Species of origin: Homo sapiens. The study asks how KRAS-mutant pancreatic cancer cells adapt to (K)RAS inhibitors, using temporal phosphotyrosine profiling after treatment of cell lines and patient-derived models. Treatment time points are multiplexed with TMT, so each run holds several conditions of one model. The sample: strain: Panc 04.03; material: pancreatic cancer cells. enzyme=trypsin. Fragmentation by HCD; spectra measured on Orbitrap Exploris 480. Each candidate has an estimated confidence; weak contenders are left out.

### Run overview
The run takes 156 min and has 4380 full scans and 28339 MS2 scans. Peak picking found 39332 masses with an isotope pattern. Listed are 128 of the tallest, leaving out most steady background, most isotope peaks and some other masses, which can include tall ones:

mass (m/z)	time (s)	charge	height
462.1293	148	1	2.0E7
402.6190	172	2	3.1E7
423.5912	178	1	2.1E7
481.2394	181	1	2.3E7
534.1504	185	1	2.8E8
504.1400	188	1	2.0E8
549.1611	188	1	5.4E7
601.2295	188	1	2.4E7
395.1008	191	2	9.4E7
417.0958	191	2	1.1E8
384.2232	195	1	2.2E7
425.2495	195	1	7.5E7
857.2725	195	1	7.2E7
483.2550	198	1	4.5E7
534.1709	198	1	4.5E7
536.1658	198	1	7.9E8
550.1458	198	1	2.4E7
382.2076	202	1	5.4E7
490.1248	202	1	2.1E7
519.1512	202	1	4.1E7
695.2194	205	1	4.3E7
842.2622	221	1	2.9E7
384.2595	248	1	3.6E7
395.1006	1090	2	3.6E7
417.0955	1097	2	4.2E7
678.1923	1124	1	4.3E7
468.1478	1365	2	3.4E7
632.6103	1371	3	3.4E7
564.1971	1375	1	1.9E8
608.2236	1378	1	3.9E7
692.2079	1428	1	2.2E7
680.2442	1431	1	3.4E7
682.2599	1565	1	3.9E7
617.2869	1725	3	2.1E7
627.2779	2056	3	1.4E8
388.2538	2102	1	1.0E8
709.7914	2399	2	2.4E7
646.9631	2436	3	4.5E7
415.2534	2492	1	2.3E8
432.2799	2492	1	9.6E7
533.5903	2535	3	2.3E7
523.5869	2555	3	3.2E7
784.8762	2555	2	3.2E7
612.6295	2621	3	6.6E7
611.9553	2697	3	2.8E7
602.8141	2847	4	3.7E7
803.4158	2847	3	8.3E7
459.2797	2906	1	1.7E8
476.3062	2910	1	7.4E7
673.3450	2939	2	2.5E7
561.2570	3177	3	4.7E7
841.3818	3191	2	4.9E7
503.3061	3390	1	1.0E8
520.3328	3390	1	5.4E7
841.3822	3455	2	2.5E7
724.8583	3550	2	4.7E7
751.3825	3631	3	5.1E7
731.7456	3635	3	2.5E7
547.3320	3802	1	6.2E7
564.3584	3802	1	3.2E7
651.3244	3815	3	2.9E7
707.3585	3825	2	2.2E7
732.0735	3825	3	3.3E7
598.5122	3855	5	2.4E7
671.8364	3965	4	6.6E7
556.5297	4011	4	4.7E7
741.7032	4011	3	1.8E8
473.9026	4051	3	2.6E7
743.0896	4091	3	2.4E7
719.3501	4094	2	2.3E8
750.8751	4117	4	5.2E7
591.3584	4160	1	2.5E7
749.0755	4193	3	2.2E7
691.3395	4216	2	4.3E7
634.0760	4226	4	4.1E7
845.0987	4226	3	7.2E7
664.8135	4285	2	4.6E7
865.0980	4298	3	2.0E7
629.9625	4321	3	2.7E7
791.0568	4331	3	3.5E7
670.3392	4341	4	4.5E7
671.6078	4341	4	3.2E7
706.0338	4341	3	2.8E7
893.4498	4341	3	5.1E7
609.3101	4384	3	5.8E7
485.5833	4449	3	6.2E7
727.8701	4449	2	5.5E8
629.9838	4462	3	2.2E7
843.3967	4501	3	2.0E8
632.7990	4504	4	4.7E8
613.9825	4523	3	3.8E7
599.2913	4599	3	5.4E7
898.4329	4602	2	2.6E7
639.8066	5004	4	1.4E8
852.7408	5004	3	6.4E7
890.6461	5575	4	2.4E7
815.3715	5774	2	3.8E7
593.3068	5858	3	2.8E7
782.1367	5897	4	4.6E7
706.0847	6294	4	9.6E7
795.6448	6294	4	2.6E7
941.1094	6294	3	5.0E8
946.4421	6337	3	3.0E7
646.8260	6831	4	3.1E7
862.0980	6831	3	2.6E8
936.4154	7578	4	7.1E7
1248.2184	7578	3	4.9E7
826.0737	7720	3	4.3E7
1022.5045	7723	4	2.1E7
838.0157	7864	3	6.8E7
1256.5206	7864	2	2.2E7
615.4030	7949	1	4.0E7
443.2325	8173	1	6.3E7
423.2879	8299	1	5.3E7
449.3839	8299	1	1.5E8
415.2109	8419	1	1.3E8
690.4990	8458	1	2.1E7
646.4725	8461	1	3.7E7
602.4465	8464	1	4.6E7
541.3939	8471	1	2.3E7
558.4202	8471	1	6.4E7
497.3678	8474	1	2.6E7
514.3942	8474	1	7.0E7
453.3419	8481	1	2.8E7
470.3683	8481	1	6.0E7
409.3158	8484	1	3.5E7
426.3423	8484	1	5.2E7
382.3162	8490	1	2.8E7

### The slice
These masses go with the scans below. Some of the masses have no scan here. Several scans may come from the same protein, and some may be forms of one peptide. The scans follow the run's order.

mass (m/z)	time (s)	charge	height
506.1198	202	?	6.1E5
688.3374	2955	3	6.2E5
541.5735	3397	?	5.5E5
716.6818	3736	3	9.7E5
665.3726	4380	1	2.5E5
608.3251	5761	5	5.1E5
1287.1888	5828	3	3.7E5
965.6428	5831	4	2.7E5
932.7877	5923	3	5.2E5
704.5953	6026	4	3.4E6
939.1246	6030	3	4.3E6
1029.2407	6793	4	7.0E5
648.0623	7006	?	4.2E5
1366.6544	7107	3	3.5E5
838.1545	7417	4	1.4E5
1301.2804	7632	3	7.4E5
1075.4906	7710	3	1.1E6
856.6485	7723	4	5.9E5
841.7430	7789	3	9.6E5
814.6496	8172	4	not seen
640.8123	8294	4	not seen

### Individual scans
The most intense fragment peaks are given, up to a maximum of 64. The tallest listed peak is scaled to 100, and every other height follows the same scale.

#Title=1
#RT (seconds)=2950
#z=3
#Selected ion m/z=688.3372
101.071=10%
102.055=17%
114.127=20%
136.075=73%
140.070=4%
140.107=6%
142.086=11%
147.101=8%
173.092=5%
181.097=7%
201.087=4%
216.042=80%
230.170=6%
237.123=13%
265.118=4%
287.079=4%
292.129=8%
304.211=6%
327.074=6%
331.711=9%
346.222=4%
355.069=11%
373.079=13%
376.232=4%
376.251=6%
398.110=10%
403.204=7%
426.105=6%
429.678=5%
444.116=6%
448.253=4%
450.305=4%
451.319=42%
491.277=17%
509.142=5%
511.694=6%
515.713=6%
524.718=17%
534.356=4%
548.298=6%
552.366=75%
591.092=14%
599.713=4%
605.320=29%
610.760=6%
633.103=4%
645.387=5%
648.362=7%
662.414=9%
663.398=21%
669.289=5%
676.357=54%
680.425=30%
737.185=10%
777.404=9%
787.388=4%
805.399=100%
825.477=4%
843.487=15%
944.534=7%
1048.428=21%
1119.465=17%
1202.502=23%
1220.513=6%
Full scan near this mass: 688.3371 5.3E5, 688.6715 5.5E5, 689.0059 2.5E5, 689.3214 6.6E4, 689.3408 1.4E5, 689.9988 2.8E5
Proposed sequence: [+304.2071]-ADGGAEY[+79.9663]ATYQTK[+304.2071] (almost certain)
Peak assignments: immonium Q at 101.071 | immonium E at 102.055 | immonium Y at 136.075 | internal-AT at 173.092 | internal-AE at 201.087 | immonium Y(ph) at 216.042 | internal-TY-CO at 237.123 | internal-TY at 265.118 | internal-YQ at 292.129 | y3-H2O++ at 331.711 | internal-EY[+79.9663]-H2O at 355.069 | internal-EY[+79.9663] at 373.079 | b1+ at 376.251 | internal-AEY[+79.9663]-H2O at 426.105 | internal-AEY[+79.9663] at 444.116 | y1+ at 451.319 | b2+ at 491.277 | y2-H2O+ at 534.356 | b3+ at 548.298 | y2+ at 552.366 | b4+ at 605.320 | a5+ at 648.362 | y3-H2O+ at 662.414 | y3-NH3+ at 663.398 | b5+ at 676.357 | y3+ at 680.425 | a6+ at 777.404 | b6-H2O+ at 787.388 | b6+ at 805.399 | y4-H2O+ at 825.477 | y4+ at 843.487 | y5+ at 944.534 | b7+ at 1048.428 | b8+ at 1119.465 | b9-H2O+ at 1202.502 | b9+ at 1220.513

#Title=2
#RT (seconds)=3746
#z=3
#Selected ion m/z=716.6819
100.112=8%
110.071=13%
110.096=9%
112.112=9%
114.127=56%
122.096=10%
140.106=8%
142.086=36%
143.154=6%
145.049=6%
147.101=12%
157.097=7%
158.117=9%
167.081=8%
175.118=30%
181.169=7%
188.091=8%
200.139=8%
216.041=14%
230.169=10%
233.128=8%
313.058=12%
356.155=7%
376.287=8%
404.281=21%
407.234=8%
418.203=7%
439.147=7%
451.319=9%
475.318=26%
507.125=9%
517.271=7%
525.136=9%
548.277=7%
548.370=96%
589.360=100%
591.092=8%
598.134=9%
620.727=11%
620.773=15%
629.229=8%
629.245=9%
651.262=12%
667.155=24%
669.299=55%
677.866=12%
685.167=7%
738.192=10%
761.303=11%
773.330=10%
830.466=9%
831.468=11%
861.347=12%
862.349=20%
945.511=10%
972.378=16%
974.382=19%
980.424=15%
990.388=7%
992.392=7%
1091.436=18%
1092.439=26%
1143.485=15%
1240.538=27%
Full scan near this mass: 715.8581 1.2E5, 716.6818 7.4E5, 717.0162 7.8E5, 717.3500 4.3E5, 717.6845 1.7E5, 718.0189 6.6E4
Proposed sequence: [+304.2071]-VANPSGNLTETY[+79.9663]VQDR (almost certain)
Peak assignments: y1+ at 175.118 | immonium Y(ph) at 216.041 | internal-NPSG at 356.155 | a1+ at 376.287 | b1+ at 404.281 | y3+ at 418.203 | b2+ at 475.318 | y4+ at 517.271 | b3+ at 589.360 | b6+ at 830.466 | y6+ at 861.347 | y7-H2O+ at 972.378 | y7+ at 990.388 | y8+ at 1091.436

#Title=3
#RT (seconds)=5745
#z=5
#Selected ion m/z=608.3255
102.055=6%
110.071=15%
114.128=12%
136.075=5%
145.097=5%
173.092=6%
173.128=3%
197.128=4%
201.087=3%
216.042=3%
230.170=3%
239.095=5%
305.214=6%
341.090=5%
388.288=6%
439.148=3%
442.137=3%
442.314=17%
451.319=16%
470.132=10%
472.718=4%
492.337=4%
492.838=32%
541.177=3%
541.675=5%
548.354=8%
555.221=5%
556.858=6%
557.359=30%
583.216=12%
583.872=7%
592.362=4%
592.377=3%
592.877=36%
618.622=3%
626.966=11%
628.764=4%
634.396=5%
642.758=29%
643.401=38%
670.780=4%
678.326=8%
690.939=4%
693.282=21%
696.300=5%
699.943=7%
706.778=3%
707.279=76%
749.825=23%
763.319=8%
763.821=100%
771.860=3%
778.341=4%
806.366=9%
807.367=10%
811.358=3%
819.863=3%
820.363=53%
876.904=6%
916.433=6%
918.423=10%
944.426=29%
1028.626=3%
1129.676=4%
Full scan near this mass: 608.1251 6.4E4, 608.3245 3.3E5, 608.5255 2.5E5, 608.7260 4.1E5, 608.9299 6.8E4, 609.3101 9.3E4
Proposed sequence: [+304.2071]-EEDEHPY[+79.9663]ELLLTAETK[+304.2071]K[+304.2071] (almost certain)
Peak assignments: immonium E at 102.055 | immonium H at 110.071 | immonium Y at 136.075 | internal-TA-CO at 145.097 | internal-TA at 173.092 | internal-AE at 201.087 | immonium Y(ph) at 216.042 | cleaved tag at 305.214 | internal-PY[+79.9663] at 341.090 | y2++ at 442.314 | y1+ at 451.319 | internal-PY[+79.9663]E at 470.132 | b5++ at 472.718 | y3++ at 492.838 | y4-H2O++ at 548.354 | y4++ at 557.359 | internal-PY[+79.9663]EL at 583.216 | y5-H2O++ at 583.872 | y5++ at 592.877 | y6-H2O++ at 634.396 | b7++ at 642.758 | y6++ at 643.401 | b3+ at 678.326 | y7-H2O++ at 690.939 | internal-PY[+79.9663]ELL at 696.300 | y7++ at 699.943 | b8++ at 707.279 | b9++ at 763.821 | b4+ at 807.367 | b10-H2O++ at 811.358 | b10++ at 820.363 | b11++ at 876.904 | a5+ at 916.433 | b12-H2O++ at 918.423 | b5+ at 944.426

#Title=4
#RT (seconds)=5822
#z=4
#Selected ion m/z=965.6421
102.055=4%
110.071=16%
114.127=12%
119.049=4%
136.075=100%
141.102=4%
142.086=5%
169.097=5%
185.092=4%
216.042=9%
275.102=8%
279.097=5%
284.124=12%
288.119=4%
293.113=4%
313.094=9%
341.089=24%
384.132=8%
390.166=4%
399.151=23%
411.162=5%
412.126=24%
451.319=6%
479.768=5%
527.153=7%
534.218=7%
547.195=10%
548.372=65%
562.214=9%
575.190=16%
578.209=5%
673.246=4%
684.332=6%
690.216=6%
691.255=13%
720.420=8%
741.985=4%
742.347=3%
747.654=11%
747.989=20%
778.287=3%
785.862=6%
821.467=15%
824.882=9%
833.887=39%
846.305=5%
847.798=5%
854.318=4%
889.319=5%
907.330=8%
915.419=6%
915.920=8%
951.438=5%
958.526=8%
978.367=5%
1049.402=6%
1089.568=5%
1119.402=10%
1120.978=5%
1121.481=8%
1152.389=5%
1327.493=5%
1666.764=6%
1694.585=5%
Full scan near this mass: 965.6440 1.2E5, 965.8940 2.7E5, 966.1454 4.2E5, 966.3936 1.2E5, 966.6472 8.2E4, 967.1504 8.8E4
Proposed sequence: [+42.0106]-SYPADDYESEAAYDPY[+79.9663]AYPSDYDMHTGDPK[+304.2071] (more likely than not); alternatively [+42.0106]-SYPADDYESEAAY[+79.9663]DPYAYPSDYDMHTGDPK[+304.2071] (less likely)
Too few site-determining ions to place the modification firmly.
Peak assignments, taking the likeliest candidate: a1+ at 102.055 | immonium H at 110.071 | immonium Y at 136.075 | internal-PA-CO at 141.102 | internal-PA at 169.097 | internal-PS at 185.092 | immonium Y(ph) at 216.042 | b2-H2O+ at 275.102 | internal-DY at 279.097 | internal-PAD at 284.124 | internal-SEA at 288.119 | b2+ at 293.113 | internal-PY[+79.9663]-CO at 313.094 | internal-PY[+79.9663] at 341.089 | internal-DMH at 384.132 | b3+ at 390.166 | internal-PADD at 399.151 | internal-HTGD at 411.162 | internal-PY[+79.9663]A at 412.126 | y1+ at 451.319 | y6++ at 479.768 | internal-DPY[+79.9663]A at 527.153 | internal-YDMH at 547.195 | y2+ at 548.372 | internal-PADDY at 562.214 | internal-PY[+79.9663]AY at 575.190 | internal-PSDYD at 578.209 | b6-H2O+ at 673.246 | y9++ at 684.332 | b6+ at 691.255 | y4+ at 720.420 | y16+++ at 747.654 | y16+++ isotope at 747.989 | y5+ at 821.467 | y12-H2O++ at 824.882 | y12++ at 833.887 | b7+ at 854.318 | y13++ at 915.419 | y13++ isotope at 915.920 | y6+ at 958.526 | y7+ at 1089.568 | y16++ at 1120.978 | y16++ isotope at 1121.481 | y12+ at 1666.764

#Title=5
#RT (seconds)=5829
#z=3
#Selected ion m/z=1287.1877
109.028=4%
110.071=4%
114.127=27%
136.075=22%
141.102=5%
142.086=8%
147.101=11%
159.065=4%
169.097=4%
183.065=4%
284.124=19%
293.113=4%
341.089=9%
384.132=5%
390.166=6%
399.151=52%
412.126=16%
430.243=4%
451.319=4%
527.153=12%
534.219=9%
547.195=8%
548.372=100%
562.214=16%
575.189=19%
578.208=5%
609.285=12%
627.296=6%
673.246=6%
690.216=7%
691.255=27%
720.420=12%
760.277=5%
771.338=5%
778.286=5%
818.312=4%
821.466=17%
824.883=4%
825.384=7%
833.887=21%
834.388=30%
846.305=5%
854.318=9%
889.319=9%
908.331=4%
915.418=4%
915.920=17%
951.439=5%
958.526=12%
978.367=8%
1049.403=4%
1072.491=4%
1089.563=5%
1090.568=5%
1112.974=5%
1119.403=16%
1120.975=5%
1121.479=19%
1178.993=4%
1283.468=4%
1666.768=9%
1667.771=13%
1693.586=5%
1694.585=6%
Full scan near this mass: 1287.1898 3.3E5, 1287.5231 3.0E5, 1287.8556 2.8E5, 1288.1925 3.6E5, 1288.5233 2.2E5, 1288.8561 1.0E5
Proposed sequence: [+42.0106]-SYPADDYESEAAYDPY[+79.9663]AYPSDYDMHTGDPK[+304.2071] (more likely than not)
Peak assignments: immonium H at 110.071 | immonium Y at 136.075 | internal-PAD at 284.124 | b2+ at 293.113 | internal-DMH at 384.132 | b3+ at 390.166 | internal-PADD at 399.151 | internal-PY[+79.9663]A at 412.126 | y1+ at 451.319 | internal-DPY[+79.9663]A at 527.153 | internal-YDMH at 547.195 | y2+ at 548.372 | internal-PADDY at 562.214 | internal-PY[+79.9663]AY at 575.189 | internal-PSDYD at 578.208 | b6-H2O+ at 673.246 | b6+ at 691.255 | y4+ at 720.420 | y5+ at 821.466 | y12-H2O++ at 824.883 | y12-H2O++ isotope at 825.384 | y12++ at 833.887 | y12++ isotope at 834.388 | b7+ at 854.318 | y13++ at 915.418 | y6+ at 958.526 | y7+ at 1089.563 | y7+ isotope at 1090.568 | y16++ at 1120.975 | y12+ at 1666.768 | y12+ isotope at 1667.771

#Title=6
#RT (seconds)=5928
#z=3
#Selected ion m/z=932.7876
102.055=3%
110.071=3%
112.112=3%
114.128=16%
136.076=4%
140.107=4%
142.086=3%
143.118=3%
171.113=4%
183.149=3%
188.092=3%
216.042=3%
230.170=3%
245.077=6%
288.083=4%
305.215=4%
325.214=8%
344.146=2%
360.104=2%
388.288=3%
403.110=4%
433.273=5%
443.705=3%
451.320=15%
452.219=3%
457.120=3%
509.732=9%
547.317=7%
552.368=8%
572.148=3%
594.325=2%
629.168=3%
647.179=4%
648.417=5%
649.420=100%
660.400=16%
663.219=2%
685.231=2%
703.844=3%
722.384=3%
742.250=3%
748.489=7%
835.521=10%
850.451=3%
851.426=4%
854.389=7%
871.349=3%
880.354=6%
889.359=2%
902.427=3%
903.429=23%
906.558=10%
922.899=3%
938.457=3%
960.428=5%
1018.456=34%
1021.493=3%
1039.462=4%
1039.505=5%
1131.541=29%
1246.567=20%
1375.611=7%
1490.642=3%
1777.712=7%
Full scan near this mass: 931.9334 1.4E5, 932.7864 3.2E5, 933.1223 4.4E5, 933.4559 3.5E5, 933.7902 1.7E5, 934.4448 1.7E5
Proposed sequence: [+304.2071]-QNLY[+79.9663]DLDEDDDGIASVPTK[+304.2071] (almost certain)
Peak assignments: immonium E at 102.055 | immonium Y at 136.076 | internal-GI-CO at 143.118 | internal-GI at 171.113 | immonium Y(ph) at 216.042 | internal-DE at 245.077 | internal-DDG at 288.083 | cleaved tag at 305.215 | y3++ at 325.214 | internal-DLD at 344.146 | internal-DED at 360.104 | internal-DDDG at 403.110 | b1+ at 433.273 | y1+ at 451.320 | b2+ at 547.317 | y2+ at 552.368 | y3+ at 649.420 | b3+ at 660.400 | y4+ at 748.489 | y5+ at 835.521 | b4+ at 903.429 | y6+ at 906.558 | y15-H2O++ at 938.457 | b5+ at 1018.456 | b6+ at 1131.541 | b7+ at 1246.567 | b8+ at 1375.611 | b9+ at 1490.642 | b12+ at 1777.712

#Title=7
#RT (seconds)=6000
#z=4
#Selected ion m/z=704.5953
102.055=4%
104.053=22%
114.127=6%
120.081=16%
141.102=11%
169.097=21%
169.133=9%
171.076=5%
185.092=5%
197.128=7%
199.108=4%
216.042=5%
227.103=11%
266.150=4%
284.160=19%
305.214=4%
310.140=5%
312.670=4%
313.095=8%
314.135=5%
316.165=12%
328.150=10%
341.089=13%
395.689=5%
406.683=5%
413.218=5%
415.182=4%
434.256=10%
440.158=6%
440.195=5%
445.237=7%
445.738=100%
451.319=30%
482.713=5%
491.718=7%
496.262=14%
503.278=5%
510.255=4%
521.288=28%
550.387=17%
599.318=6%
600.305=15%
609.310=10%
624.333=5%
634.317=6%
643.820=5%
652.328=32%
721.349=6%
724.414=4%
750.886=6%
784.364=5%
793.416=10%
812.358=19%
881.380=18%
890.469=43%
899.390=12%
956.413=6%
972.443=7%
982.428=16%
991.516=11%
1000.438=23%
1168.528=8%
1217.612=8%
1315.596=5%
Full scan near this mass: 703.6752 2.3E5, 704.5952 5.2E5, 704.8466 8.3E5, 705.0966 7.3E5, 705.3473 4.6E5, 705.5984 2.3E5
Proposed sequence: [+304.2071]-ESMC[+57.0215]STPAFPVSPETPY[+79.9663]VK[+304.2071] (almost certain)
Peak assignments: immonium E at 102.055 | immonium M at 104.053 | immonium F at 120.081 | internal-PA-CO at 141.102 | internal-PA at 169.097 | internal-PV-CO at 169.133 | internal-SP at 185.092 | internal-PV at 197.128 | internal-TP at 199.108 | immonium Y(ph) at 216.042 | internal-PE at 227.103 | internal-PVS-H2O at 266.150 | internal-PVS at 284.160 | cleaved tag at 305.214 | internal-PET-H2O at 310.140 | internal-PY[+79.9663]-CO at 313.095 | internal-SPE at 314.135 | internal-PAF at 316.165 | internal-PET at 328.150 | internal-PY[+79.9663] at 341.089 | internal-PAFP at 413.218 | internal-SPET at 415.182 | b1+ at 434.256 | internal-PY[+79.9663]V at 440.158 | y4++ at 445.738 | y1+ at 451.319 | y5++ at 496.262 | b2-H2O+ at 503.278 | internal-PVSPE at 510.255 | b2+ at 521.288 | y2+ at 550.387 | internal-PAFPVS at 599.318 | y7-H2O++ at 600.305 | y7++ at 609.310 | a3+ at 624.333 | b3-H2O+ at 634.317 | y8-H2O++ at 643.820 | b3+ at 652.328 | y10++ at 750.886 | a4+ at 784.364 | y3+ at 793.416 | b4+ at 812.358 | b5-H2O+ at 881.380 | y4+ at 890.469 | b5+ at 899.390 | a6+ at 972.443 | b6-H2O+ at 982.428 | y5+ at 991.516 | b6+ at 1000.438 | b8+ at 1168.528 | y7+ at 1217.612 | b9+ at 1315.596

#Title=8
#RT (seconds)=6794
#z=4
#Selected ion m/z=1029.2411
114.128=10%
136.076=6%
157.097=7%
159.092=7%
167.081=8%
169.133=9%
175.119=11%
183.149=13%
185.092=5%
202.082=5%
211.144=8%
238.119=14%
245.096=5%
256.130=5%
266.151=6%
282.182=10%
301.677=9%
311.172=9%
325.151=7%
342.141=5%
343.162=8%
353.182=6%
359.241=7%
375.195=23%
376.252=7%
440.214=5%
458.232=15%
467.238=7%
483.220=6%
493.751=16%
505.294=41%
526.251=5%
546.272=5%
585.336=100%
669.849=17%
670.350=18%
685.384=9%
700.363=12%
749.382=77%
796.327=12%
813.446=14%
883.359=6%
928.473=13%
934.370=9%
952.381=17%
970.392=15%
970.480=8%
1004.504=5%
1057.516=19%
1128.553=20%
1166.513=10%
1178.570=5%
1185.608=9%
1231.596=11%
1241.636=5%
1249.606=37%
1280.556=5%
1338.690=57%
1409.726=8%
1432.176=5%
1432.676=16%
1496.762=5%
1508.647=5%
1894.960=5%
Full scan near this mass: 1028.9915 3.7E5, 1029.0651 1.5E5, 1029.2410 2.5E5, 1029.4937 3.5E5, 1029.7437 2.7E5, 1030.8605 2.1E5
Proposed sequence: [+304.2071]-AEPM[+15.9949]PSASSAPPASSLY[+79.9663]SSPVNSSAPLAEDIDPELAR at M+2 (more likely than not); alternatively [+304.2071]-AEPM[+15.9949]PSASSAPPASSLYSS[+79.9663]PVNSSAPLAEDIDPELAR at M+2 (less likely)
Too few site-determining ions to place the modification firmly.
Peak assignments, taking the likeliest candidate: immonium Y at 136.076 | internal-PS-CO at 157.097 | internal-PS-H2O at 167.081 | y1+ at 175.119 | internal-PL-CO at 183.149 | internal-PS at 185.092 | internal-NS at 202.082 | internal-PL at 211.144 | internal-PSA-H2O at 238.119 | internal-PM[+15.9949] at 245.096 | internal-PSA at 256.130 | internal-APP at 266.151 | internal-APL at 282.182 | internal-PVN at 311.172 | internal-PSAS at 343.162 | internal-SAPP at 353.182 | y3+ at 359.241 | b1+ at 376.252 | internal-PPASS at 440.214 | b2+ at 505.294 | internal-PLAED at 526.251 | y5+ at 585.336 | y12++ at 669.849 | y12++ isotope at 670.350 | b4-CH4SO+ at 685.384 | y6+ at 700.363 | b4+ at 749.382 | y7+ at 813.446 | y8+ at 928.473 | b7+ at 1004.504 | y9+ at 1057.516 | y10+ at 1128.553 | b9+ at 1178.570 | b10-CH4SO+ at 1185.608 | b10-H2O+ at 1231.596 | y11+ at 1241.636 | b10+ at 1249.606 | y12+ at 1338.690 | y13+ at 1409.726 | y27++ at 1432.176 | y27++ isotope at 1432.676 | y14+ at 1496.762

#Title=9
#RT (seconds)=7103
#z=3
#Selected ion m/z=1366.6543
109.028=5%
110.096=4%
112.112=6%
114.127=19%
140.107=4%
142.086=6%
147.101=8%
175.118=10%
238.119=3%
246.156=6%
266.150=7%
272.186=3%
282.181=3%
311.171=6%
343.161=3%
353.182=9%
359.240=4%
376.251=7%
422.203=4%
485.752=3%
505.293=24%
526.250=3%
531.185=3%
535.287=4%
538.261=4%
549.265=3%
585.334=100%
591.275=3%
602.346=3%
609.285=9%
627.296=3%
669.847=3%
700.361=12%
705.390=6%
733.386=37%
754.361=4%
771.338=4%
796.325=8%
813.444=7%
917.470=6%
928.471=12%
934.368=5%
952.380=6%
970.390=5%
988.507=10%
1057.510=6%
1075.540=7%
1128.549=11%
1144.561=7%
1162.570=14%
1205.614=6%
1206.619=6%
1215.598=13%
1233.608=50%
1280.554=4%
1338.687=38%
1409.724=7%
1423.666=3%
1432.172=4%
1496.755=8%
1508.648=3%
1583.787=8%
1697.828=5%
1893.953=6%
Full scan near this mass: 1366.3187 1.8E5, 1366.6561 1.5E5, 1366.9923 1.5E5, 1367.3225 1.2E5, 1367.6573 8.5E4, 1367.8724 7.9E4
Proposed sequence: [+304.2071]-AEPMPSASSAPPASSLY[+79.9663]SSPVNSSAPLAEDIDPELAR at M+2 (about even); alternatively [+304.2071]-AEPMPSASSAPPASSLYSS[+79.9663]PVNSSAPLAEDIDPELAR at M+2 (less likely); alternatively [+304.2071]-AEPMPSASSAPPASS[+79.9663]LYSSPVNSSAPLAEDIDPELAR at M+2 (less likely); alternatively [+304.2071]-AEPMPSASSAPPAS[+79.9663]SLYSSPVNSSAPLAEDIDPELAR at M+2 (less likely)
Too few site-determining ions to place the modification firmly.
Peak assignments, taking the likeliest candidate: y1+ at 175.118 | y2+ at 246.156 | internal-APP at 266.150 | internal-APL at 282.181 | internal-PVN at 311.171 | internal-PSAS at 343.161 | internal-SAPP at 353.182 | y3+ at 359.240 | b1+ at 376.251 | b2+ at 505.293 | internal-PLAED at 526.250 | internal-SSLY[+79.9663] at 531.185 | y5+ at 585.334 | b3+ at 602.346 | y12++ at 669.847 | y6+ at 700.361 | a4+ at 705.390 | b4+ at 733.386 | y7+ at 813.444 | b6+ at 917.470 | y8+ at 928.471 | b7+ at 988.507 | y9+ at 1057.510 | b8+ at 1075.540 | y10+ at 1128.549 | b9-H2O+ at 1144.561 | b9+ at 1162.570 | a10+ at 1205.614 | a10+ isotope at 1206.619 | b10-H2O+ at 1215.598 | b10+ at 1233.608 | y12+ at 1338.687 | y13+ at 1409.724 | y27-NH3++ at 1423.666 | y27++ at 1432.172 | y14+ at 1496.755 | y15+ at 1583.787 | y16+ at 1697.828 | y18+ at 1893.953

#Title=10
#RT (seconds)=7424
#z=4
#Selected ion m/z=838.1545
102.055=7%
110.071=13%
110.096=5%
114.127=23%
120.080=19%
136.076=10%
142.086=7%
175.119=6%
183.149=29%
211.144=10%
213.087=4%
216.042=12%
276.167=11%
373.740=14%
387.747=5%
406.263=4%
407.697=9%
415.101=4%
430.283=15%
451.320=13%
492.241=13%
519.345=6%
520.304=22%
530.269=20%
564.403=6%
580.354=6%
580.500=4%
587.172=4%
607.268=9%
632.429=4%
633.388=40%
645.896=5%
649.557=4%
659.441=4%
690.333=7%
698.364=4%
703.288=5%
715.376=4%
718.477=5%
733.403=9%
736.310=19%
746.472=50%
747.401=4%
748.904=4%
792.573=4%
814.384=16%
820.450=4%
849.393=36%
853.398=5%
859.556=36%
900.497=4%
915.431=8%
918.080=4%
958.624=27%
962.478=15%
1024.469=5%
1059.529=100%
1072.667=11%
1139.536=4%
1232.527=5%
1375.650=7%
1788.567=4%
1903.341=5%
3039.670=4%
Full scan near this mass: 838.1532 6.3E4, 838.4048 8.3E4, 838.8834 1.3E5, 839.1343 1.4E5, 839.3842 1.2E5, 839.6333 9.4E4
Proposed sequence: [+304.2071]-SQLLLVNSTQDNNY[+79.9663]GC[+57.0215]VPLLEDSETR (highly likely); alternatively [+304.2071]-SQLLLVNST[+79.9663]QDNNYGC[+57.0215]VPLLEDSETR (less likely)
Too few site-determining ions to place the modification firmly.
Peak assignments, taking the likeliest candidate: immonium E at 102.055 | immonium Y at 136.076 | y1+ at 175.119 | internal-PL-CO at 183.149 | internal-PL at 211.144 | immonium Y(ph) at 216.042 | y2+ at 276.167 | internal-NY[+79.9663]G at 415.101 | y4+ at 492.241 | b2+ at 520.304 | y9++ at 530.269 | y5+ at 607.268 | b3+ at 633.388 | a4+ at 718.477 | y6+ at 736.310 | b4+ at 746.472 | y7+ at 849.393 | b5+ at 859.556 | b6+ at 958.624 | y8+ at 962.478 | y9+ at 1059.529 | b7+ at 1072.667 | y12+ at 1375.650

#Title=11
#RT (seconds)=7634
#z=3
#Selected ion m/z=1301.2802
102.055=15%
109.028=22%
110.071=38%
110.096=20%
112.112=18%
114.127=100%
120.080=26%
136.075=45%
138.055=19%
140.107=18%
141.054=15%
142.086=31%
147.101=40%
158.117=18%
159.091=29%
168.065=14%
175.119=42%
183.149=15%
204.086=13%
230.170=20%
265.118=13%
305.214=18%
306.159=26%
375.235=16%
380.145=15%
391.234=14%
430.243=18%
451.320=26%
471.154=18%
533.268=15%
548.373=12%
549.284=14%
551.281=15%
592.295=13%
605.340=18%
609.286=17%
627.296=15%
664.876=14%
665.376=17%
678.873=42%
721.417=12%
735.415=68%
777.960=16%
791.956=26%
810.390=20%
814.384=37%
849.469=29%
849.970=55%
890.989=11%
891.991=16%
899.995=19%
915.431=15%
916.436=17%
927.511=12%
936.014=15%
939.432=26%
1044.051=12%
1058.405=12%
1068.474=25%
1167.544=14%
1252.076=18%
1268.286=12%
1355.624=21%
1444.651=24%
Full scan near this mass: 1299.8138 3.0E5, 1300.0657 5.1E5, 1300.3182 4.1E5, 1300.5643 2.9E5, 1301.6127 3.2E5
Proposed sequence: [+304.2071]-EDK[+304.2071]NNFLIDTASESEY[+79.9663]STVEEC[+57.0215]FQSLR at M+2 (highly likely)
Peak assignments: immonium E at 102.055 | immonium F at 120.080 | immonium Y at 136.075 | y1+ at 175.119 | cleaved tag at 305.214 | y3+ at 375.235 | b2+ at 549.284 | b5++ at 605.340 | b6++ at 678.873 | b7++ at 735.415 | b8++ at 791.956 | y6+ at 810.390 | b9++ at 849.469 | b9++ isotope at 849.970 | b10-H2O++ at 890.989 | b10++ at 899.995 | y7+ at 939.432 | y8+ at 1068.474 | y9+ at 1167.544 | y11+ at 1355.624

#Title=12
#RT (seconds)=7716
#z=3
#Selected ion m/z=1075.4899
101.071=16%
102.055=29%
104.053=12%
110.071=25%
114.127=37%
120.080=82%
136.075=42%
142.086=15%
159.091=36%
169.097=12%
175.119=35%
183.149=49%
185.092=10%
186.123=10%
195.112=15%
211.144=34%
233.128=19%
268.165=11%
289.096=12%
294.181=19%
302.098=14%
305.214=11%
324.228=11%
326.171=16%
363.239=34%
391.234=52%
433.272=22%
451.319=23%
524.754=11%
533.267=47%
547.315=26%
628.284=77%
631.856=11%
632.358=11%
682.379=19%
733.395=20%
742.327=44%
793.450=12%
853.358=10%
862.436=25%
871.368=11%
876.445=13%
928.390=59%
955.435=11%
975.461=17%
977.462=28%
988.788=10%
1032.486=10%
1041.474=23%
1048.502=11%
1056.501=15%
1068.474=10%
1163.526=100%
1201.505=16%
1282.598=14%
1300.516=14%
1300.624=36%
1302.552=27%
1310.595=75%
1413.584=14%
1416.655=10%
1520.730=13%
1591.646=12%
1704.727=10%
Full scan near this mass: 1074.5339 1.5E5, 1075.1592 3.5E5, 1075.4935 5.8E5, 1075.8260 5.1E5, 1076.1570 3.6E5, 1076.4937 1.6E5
Proposed sequence: [+304.2071]-QNWEDADFPILC[+57.0215]QTC[+57.0215]LGENPY[+79.9663]IR at M+1 (highly likely)
Peak assignments: immonium Q at 101.071 | immonium E at 102.055 | immonium F at 120.080 | immonium Y at 136.075 | immonium W at 159.091 | y1+ at 175.119 | internal-PI-CO at 183.149 | internal-PI at 211.144 | internal-C[+57.0215]Q at 289.096 | internal-DAD at 302.098 | cleaved tag at 305.214 | internal-PIL at 324.228 | b1+ at 433.272 | b2+ at 547.315 | y4+ at 628.284 | b3+ at 733.395 | y5+ at 742.327 | y6-H2O+ at 853.358 | b4+ at 862.436 | y6+ at 871.368 | y7+ at 928.390 | b5+ at 977.462 | y8+ at 1041.474 | b6+ at 1048.502 | b7+ at 1163.526 | y9+ at 1201.505 | a8+ at 1282.598 | y10+ at 1302.552 | b8+ at 1310.595 | y11-NH3+ at 1413.584 | b10+ at 1520.730

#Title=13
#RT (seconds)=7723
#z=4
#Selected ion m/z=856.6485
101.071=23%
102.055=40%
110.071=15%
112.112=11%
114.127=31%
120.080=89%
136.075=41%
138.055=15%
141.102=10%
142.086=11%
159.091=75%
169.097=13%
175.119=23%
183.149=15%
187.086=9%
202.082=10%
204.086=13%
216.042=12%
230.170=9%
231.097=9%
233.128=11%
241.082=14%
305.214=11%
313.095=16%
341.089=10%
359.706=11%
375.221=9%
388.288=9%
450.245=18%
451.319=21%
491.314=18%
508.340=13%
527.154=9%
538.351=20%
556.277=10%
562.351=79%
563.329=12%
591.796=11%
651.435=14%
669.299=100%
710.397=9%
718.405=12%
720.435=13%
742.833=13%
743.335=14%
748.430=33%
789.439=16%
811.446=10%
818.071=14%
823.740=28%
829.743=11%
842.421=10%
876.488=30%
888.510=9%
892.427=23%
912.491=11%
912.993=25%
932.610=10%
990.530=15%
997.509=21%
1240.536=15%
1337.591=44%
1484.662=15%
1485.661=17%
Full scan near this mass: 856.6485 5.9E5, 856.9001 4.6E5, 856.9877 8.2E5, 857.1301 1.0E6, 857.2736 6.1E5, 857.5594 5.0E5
Proposed sequence: [+304.2071]-SVAWQNSNEENSSSIFPY[+79.9663]GETFLFQR at M+2 (highly likely)
Peak assignments: immonium Q at 101.071 | immonium E at 102.055 | immonium F at 120.080 | immonium Y at 136.075 | immonium W at 159.091 | y1+ at 175.119 | internal-NS at 202.082 | immonium Y(ph) at 216.042 | internal-ET at 231.097 | cleaved tag at 305.214 | internal-PY[+79.9663]-CO at 313.095 | internal-PY[+79.9663] at 341.089 | y3+ at 450.245 | b2+ at 491.314 | internal-PY[+79.9663]GE at 527.154 | b3+ at 562.351 | y4+ at 563.329 | y10++ at 669.299 | y5+ at 710.397 | a4+ at 720.435 | y11++ at 742.833 | y11++ isotope at 743.335 | b4+ at 748.430 | y6+ at 811.446 | b5+ at 876.488 | b6+ at 990.530 | y8+ at 997.509 | y9+ at 1240.536 | y10+ at 1337.591 | y11+ at 1484.662 | y11+ isotope at 1485.661

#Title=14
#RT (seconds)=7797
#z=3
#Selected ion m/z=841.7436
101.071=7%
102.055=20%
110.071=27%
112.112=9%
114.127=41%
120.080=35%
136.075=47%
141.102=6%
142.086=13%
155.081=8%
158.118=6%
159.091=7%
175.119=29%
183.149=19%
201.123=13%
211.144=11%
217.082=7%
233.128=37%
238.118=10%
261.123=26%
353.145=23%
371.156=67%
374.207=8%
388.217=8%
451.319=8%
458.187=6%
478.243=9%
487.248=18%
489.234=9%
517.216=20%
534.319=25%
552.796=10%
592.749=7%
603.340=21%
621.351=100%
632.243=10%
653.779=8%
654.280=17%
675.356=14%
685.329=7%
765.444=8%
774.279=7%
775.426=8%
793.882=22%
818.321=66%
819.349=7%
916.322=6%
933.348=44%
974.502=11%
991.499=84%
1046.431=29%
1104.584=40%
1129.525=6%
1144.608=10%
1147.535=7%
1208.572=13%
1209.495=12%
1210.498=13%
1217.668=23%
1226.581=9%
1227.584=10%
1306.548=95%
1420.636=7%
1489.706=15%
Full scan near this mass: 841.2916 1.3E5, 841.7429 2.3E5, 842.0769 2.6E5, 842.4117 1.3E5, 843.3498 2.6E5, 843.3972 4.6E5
Proposed sequence: [+304.2071]-TQSPGTDLLPYLDWDY[+79.9663]VR (almost certain)
Peak assignments: immonium Q at 101.071 | immonium Y at 136.075 | internal-PG at 155.081 | immonium W at 159.091 | y1+ at 175.119 | internal-LP-CO at 183.149 | internal-LP at 211.144 | internal-TD at 217.082 | internal-PY-CO at 233.128 | internal-PY at 261.123 | internal-PGTD at 371.156 | internal-LPY at 374.207 | internal-PYLD at 489.234 | y3+ at 517.216 | b2+ at 534.319 | b3-H2O+ at 603.340 | b3+ at 621.351 | y4+ at 632.243 | y9++ at 653.779 | b5+ at 775.426 | y5+ at 818.321 | y6-NH3+ at 916.322 | y6+ at 933.348 | b7+ at 991.499 | y7+ at 1046.431 | b8+ at 1104.584 | y8+ at 1209.495 | y8+ isotope at 1210.498 | b9+ at 1217.668 | y9+ at 1306.548

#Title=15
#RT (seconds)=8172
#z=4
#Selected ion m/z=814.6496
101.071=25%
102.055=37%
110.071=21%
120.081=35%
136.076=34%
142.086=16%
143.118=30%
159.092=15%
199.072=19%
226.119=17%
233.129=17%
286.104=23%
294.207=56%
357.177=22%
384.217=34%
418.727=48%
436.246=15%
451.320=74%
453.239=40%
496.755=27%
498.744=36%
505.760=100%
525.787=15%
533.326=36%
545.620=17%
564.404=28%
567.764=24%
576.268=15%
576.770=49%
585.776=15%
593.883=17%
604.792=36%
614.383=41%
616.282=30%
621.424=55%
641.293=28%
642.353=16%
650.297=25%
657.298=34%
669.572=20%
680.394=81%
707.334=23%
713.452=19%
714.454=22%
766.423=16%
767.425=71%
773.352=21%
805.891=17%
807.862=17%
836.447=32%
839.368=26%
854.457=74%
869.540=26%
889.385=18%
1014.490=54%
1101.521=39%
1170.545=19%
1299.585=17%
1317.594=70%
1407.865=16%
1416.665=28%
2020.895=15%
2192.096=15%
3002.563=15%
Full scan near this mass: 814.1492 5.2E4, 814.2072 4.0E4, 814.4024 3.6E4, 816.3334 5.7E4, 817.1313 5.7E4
Proposed sequence: [+304.2071]-AHEPTY[+79.9663]FTVDC[+57.0215]AEAGQGDVSIGIK[+304.2071] at M+2 (about even)
Peak assignments: immonium Q at 101.071 | immonium E at 102.055 | immonium H at 110.071 | immonium F at 120.081 | immonium Y at 136.076 | y1+ at 451.320 | y2+ at 564.404 | y3+ at 621.424 | b3+ at 642.353 | b8-H2O++ at 657.298 | y13-NH3++ at 766.423 | b10++ at 773.352

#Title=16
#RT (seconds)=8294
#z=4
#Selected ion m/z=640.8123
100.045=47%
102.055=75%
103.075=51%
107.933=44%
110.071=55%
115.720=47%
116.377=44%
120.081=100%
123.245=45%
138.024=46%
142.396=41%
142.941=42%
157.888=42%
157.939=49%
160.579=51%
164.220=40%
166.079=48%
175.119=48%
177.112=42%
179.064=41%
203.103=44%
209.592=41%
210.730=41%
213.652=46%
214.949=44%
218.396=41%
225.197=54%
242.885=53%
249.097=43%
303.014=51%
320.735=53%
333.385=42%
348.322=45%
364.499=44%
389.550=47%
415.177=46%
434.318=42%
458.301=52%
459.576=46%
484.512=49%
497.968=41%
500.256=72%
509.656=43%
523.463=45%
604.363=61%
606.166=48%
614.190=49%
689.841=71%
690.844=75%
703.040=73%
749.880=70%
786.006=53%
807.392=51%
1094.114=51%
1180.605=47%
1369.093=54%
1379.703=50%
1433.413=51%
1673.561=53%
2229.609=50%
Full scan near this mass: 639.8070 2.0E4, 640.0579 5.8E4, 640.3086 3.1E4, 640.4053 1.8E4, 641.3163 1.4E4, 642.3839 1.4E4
Proposed sequence: not identified

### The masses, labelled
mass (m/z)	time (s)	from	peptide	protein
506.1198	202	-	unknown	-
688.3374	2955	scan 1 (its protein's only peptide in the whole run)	[+304.2071]-ADGGAEY[+79.9663]ATYQTK[+304.2071]	CD46 (or a close relative) (rests on one peptide)
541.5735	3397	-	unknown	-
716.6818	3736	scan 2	[+304.2071]-VANPSGNLTETY[+79.9663]VQDR	FLNA
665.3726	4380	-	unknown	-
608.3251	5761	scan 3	[+304.2071]-EEDEHPY[+79.9663]ELLLTAETK[+304.2071]K[+304.2071]	ANKS1A
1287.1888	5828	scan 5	[+42.0106]-SYPADDYESEAAYDPY[+79.9663]AYPSDYDMHTGDPK[+304.2071] (uncertain)	EIF3L, if the peptide is right
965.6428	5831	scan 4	[+42.0106]-SYPADDYESEAAYDPY[+79.9663]AYPSDYDMHTGDPK[+304.2071] (site uncertain)	EIF3L
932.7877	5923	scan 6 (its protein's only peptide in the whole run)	[+304.2071]-QNLY[+79.9663]DLDEDDDGIASVPTK[+304.2071]	POLDIP3 (rests on one peptide)
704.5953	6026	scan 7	[+304.2071]-ESMC[+57.0215]STPAFPVSPETPY[+79.9663]VK[+304.2071]	TNS3
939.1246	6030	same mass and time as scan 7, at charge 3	[+304.2071]-ESMC[+57.0215]STPAFPVSPETPY[+79.9663]VK[+304.2071]	TNS3
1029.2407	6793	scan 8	[+304.2071]-AEPM[+15.9949]PSASSAPPASSLY[+79.9663]SSPVNSSAPLAEDIDPELAR at M+2 (uncertain)	HGS, if the peptide is right
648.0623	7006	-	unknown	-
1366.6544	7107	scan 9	[+304.2071]-AEPMPSASSAPPASSLY[+79.9663]SSPVNSSAPLAEDIDPELAR at M+2 (site uncertain)	HGS
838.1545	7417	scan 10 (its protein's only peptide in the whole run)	[+304.2071]-SQLLLVNSTQDNNY[+79.9663]GC[+57.0215]VPLLEDSETR (site uncertain)	TANK (rests on one peptide)
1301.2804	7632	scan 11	[+304.2071]-EDK[+304.2071]NNFLIDTASESEY[+79.9663]STVEEC[+57.0215]FQSLR at M+2	ARAP2
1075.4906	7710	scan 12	[+304.2071]-QNWEDADFPILC[+57.0215]QTC[+57.0215]LGENPY[+79.9663]IR at M+1	-
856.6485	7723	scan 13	[+304.2071]-SVAWQNSNEENSSSIFPY[+79.9663]GETFLFQR at M+2	ARAP2
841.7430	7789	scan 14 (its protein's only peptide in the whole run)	[+304.2071]-TQSPGTDLLPYLDWDY[+79.9663]VR	SHROOM1 (rests on one peptide)
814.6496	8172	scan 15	[+304.2071]-AHEPTY[+79.9663]FTVDC[+57.0215]AEAGQGDVSIGIK[+304.2071] at M+2 (uncertain)	FLNA, if the peptide is right
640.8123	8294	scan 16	unknown	-

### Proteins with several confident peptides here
- Scans 11 and 13: 2 peptides of Arf-GAP with Rho-GAP domain, ANK repeat and PH domain-containing protein 2 (ARAP2, Q8WZ64). These scans cover residues 317-342 and 400-426 of its 1704 residues.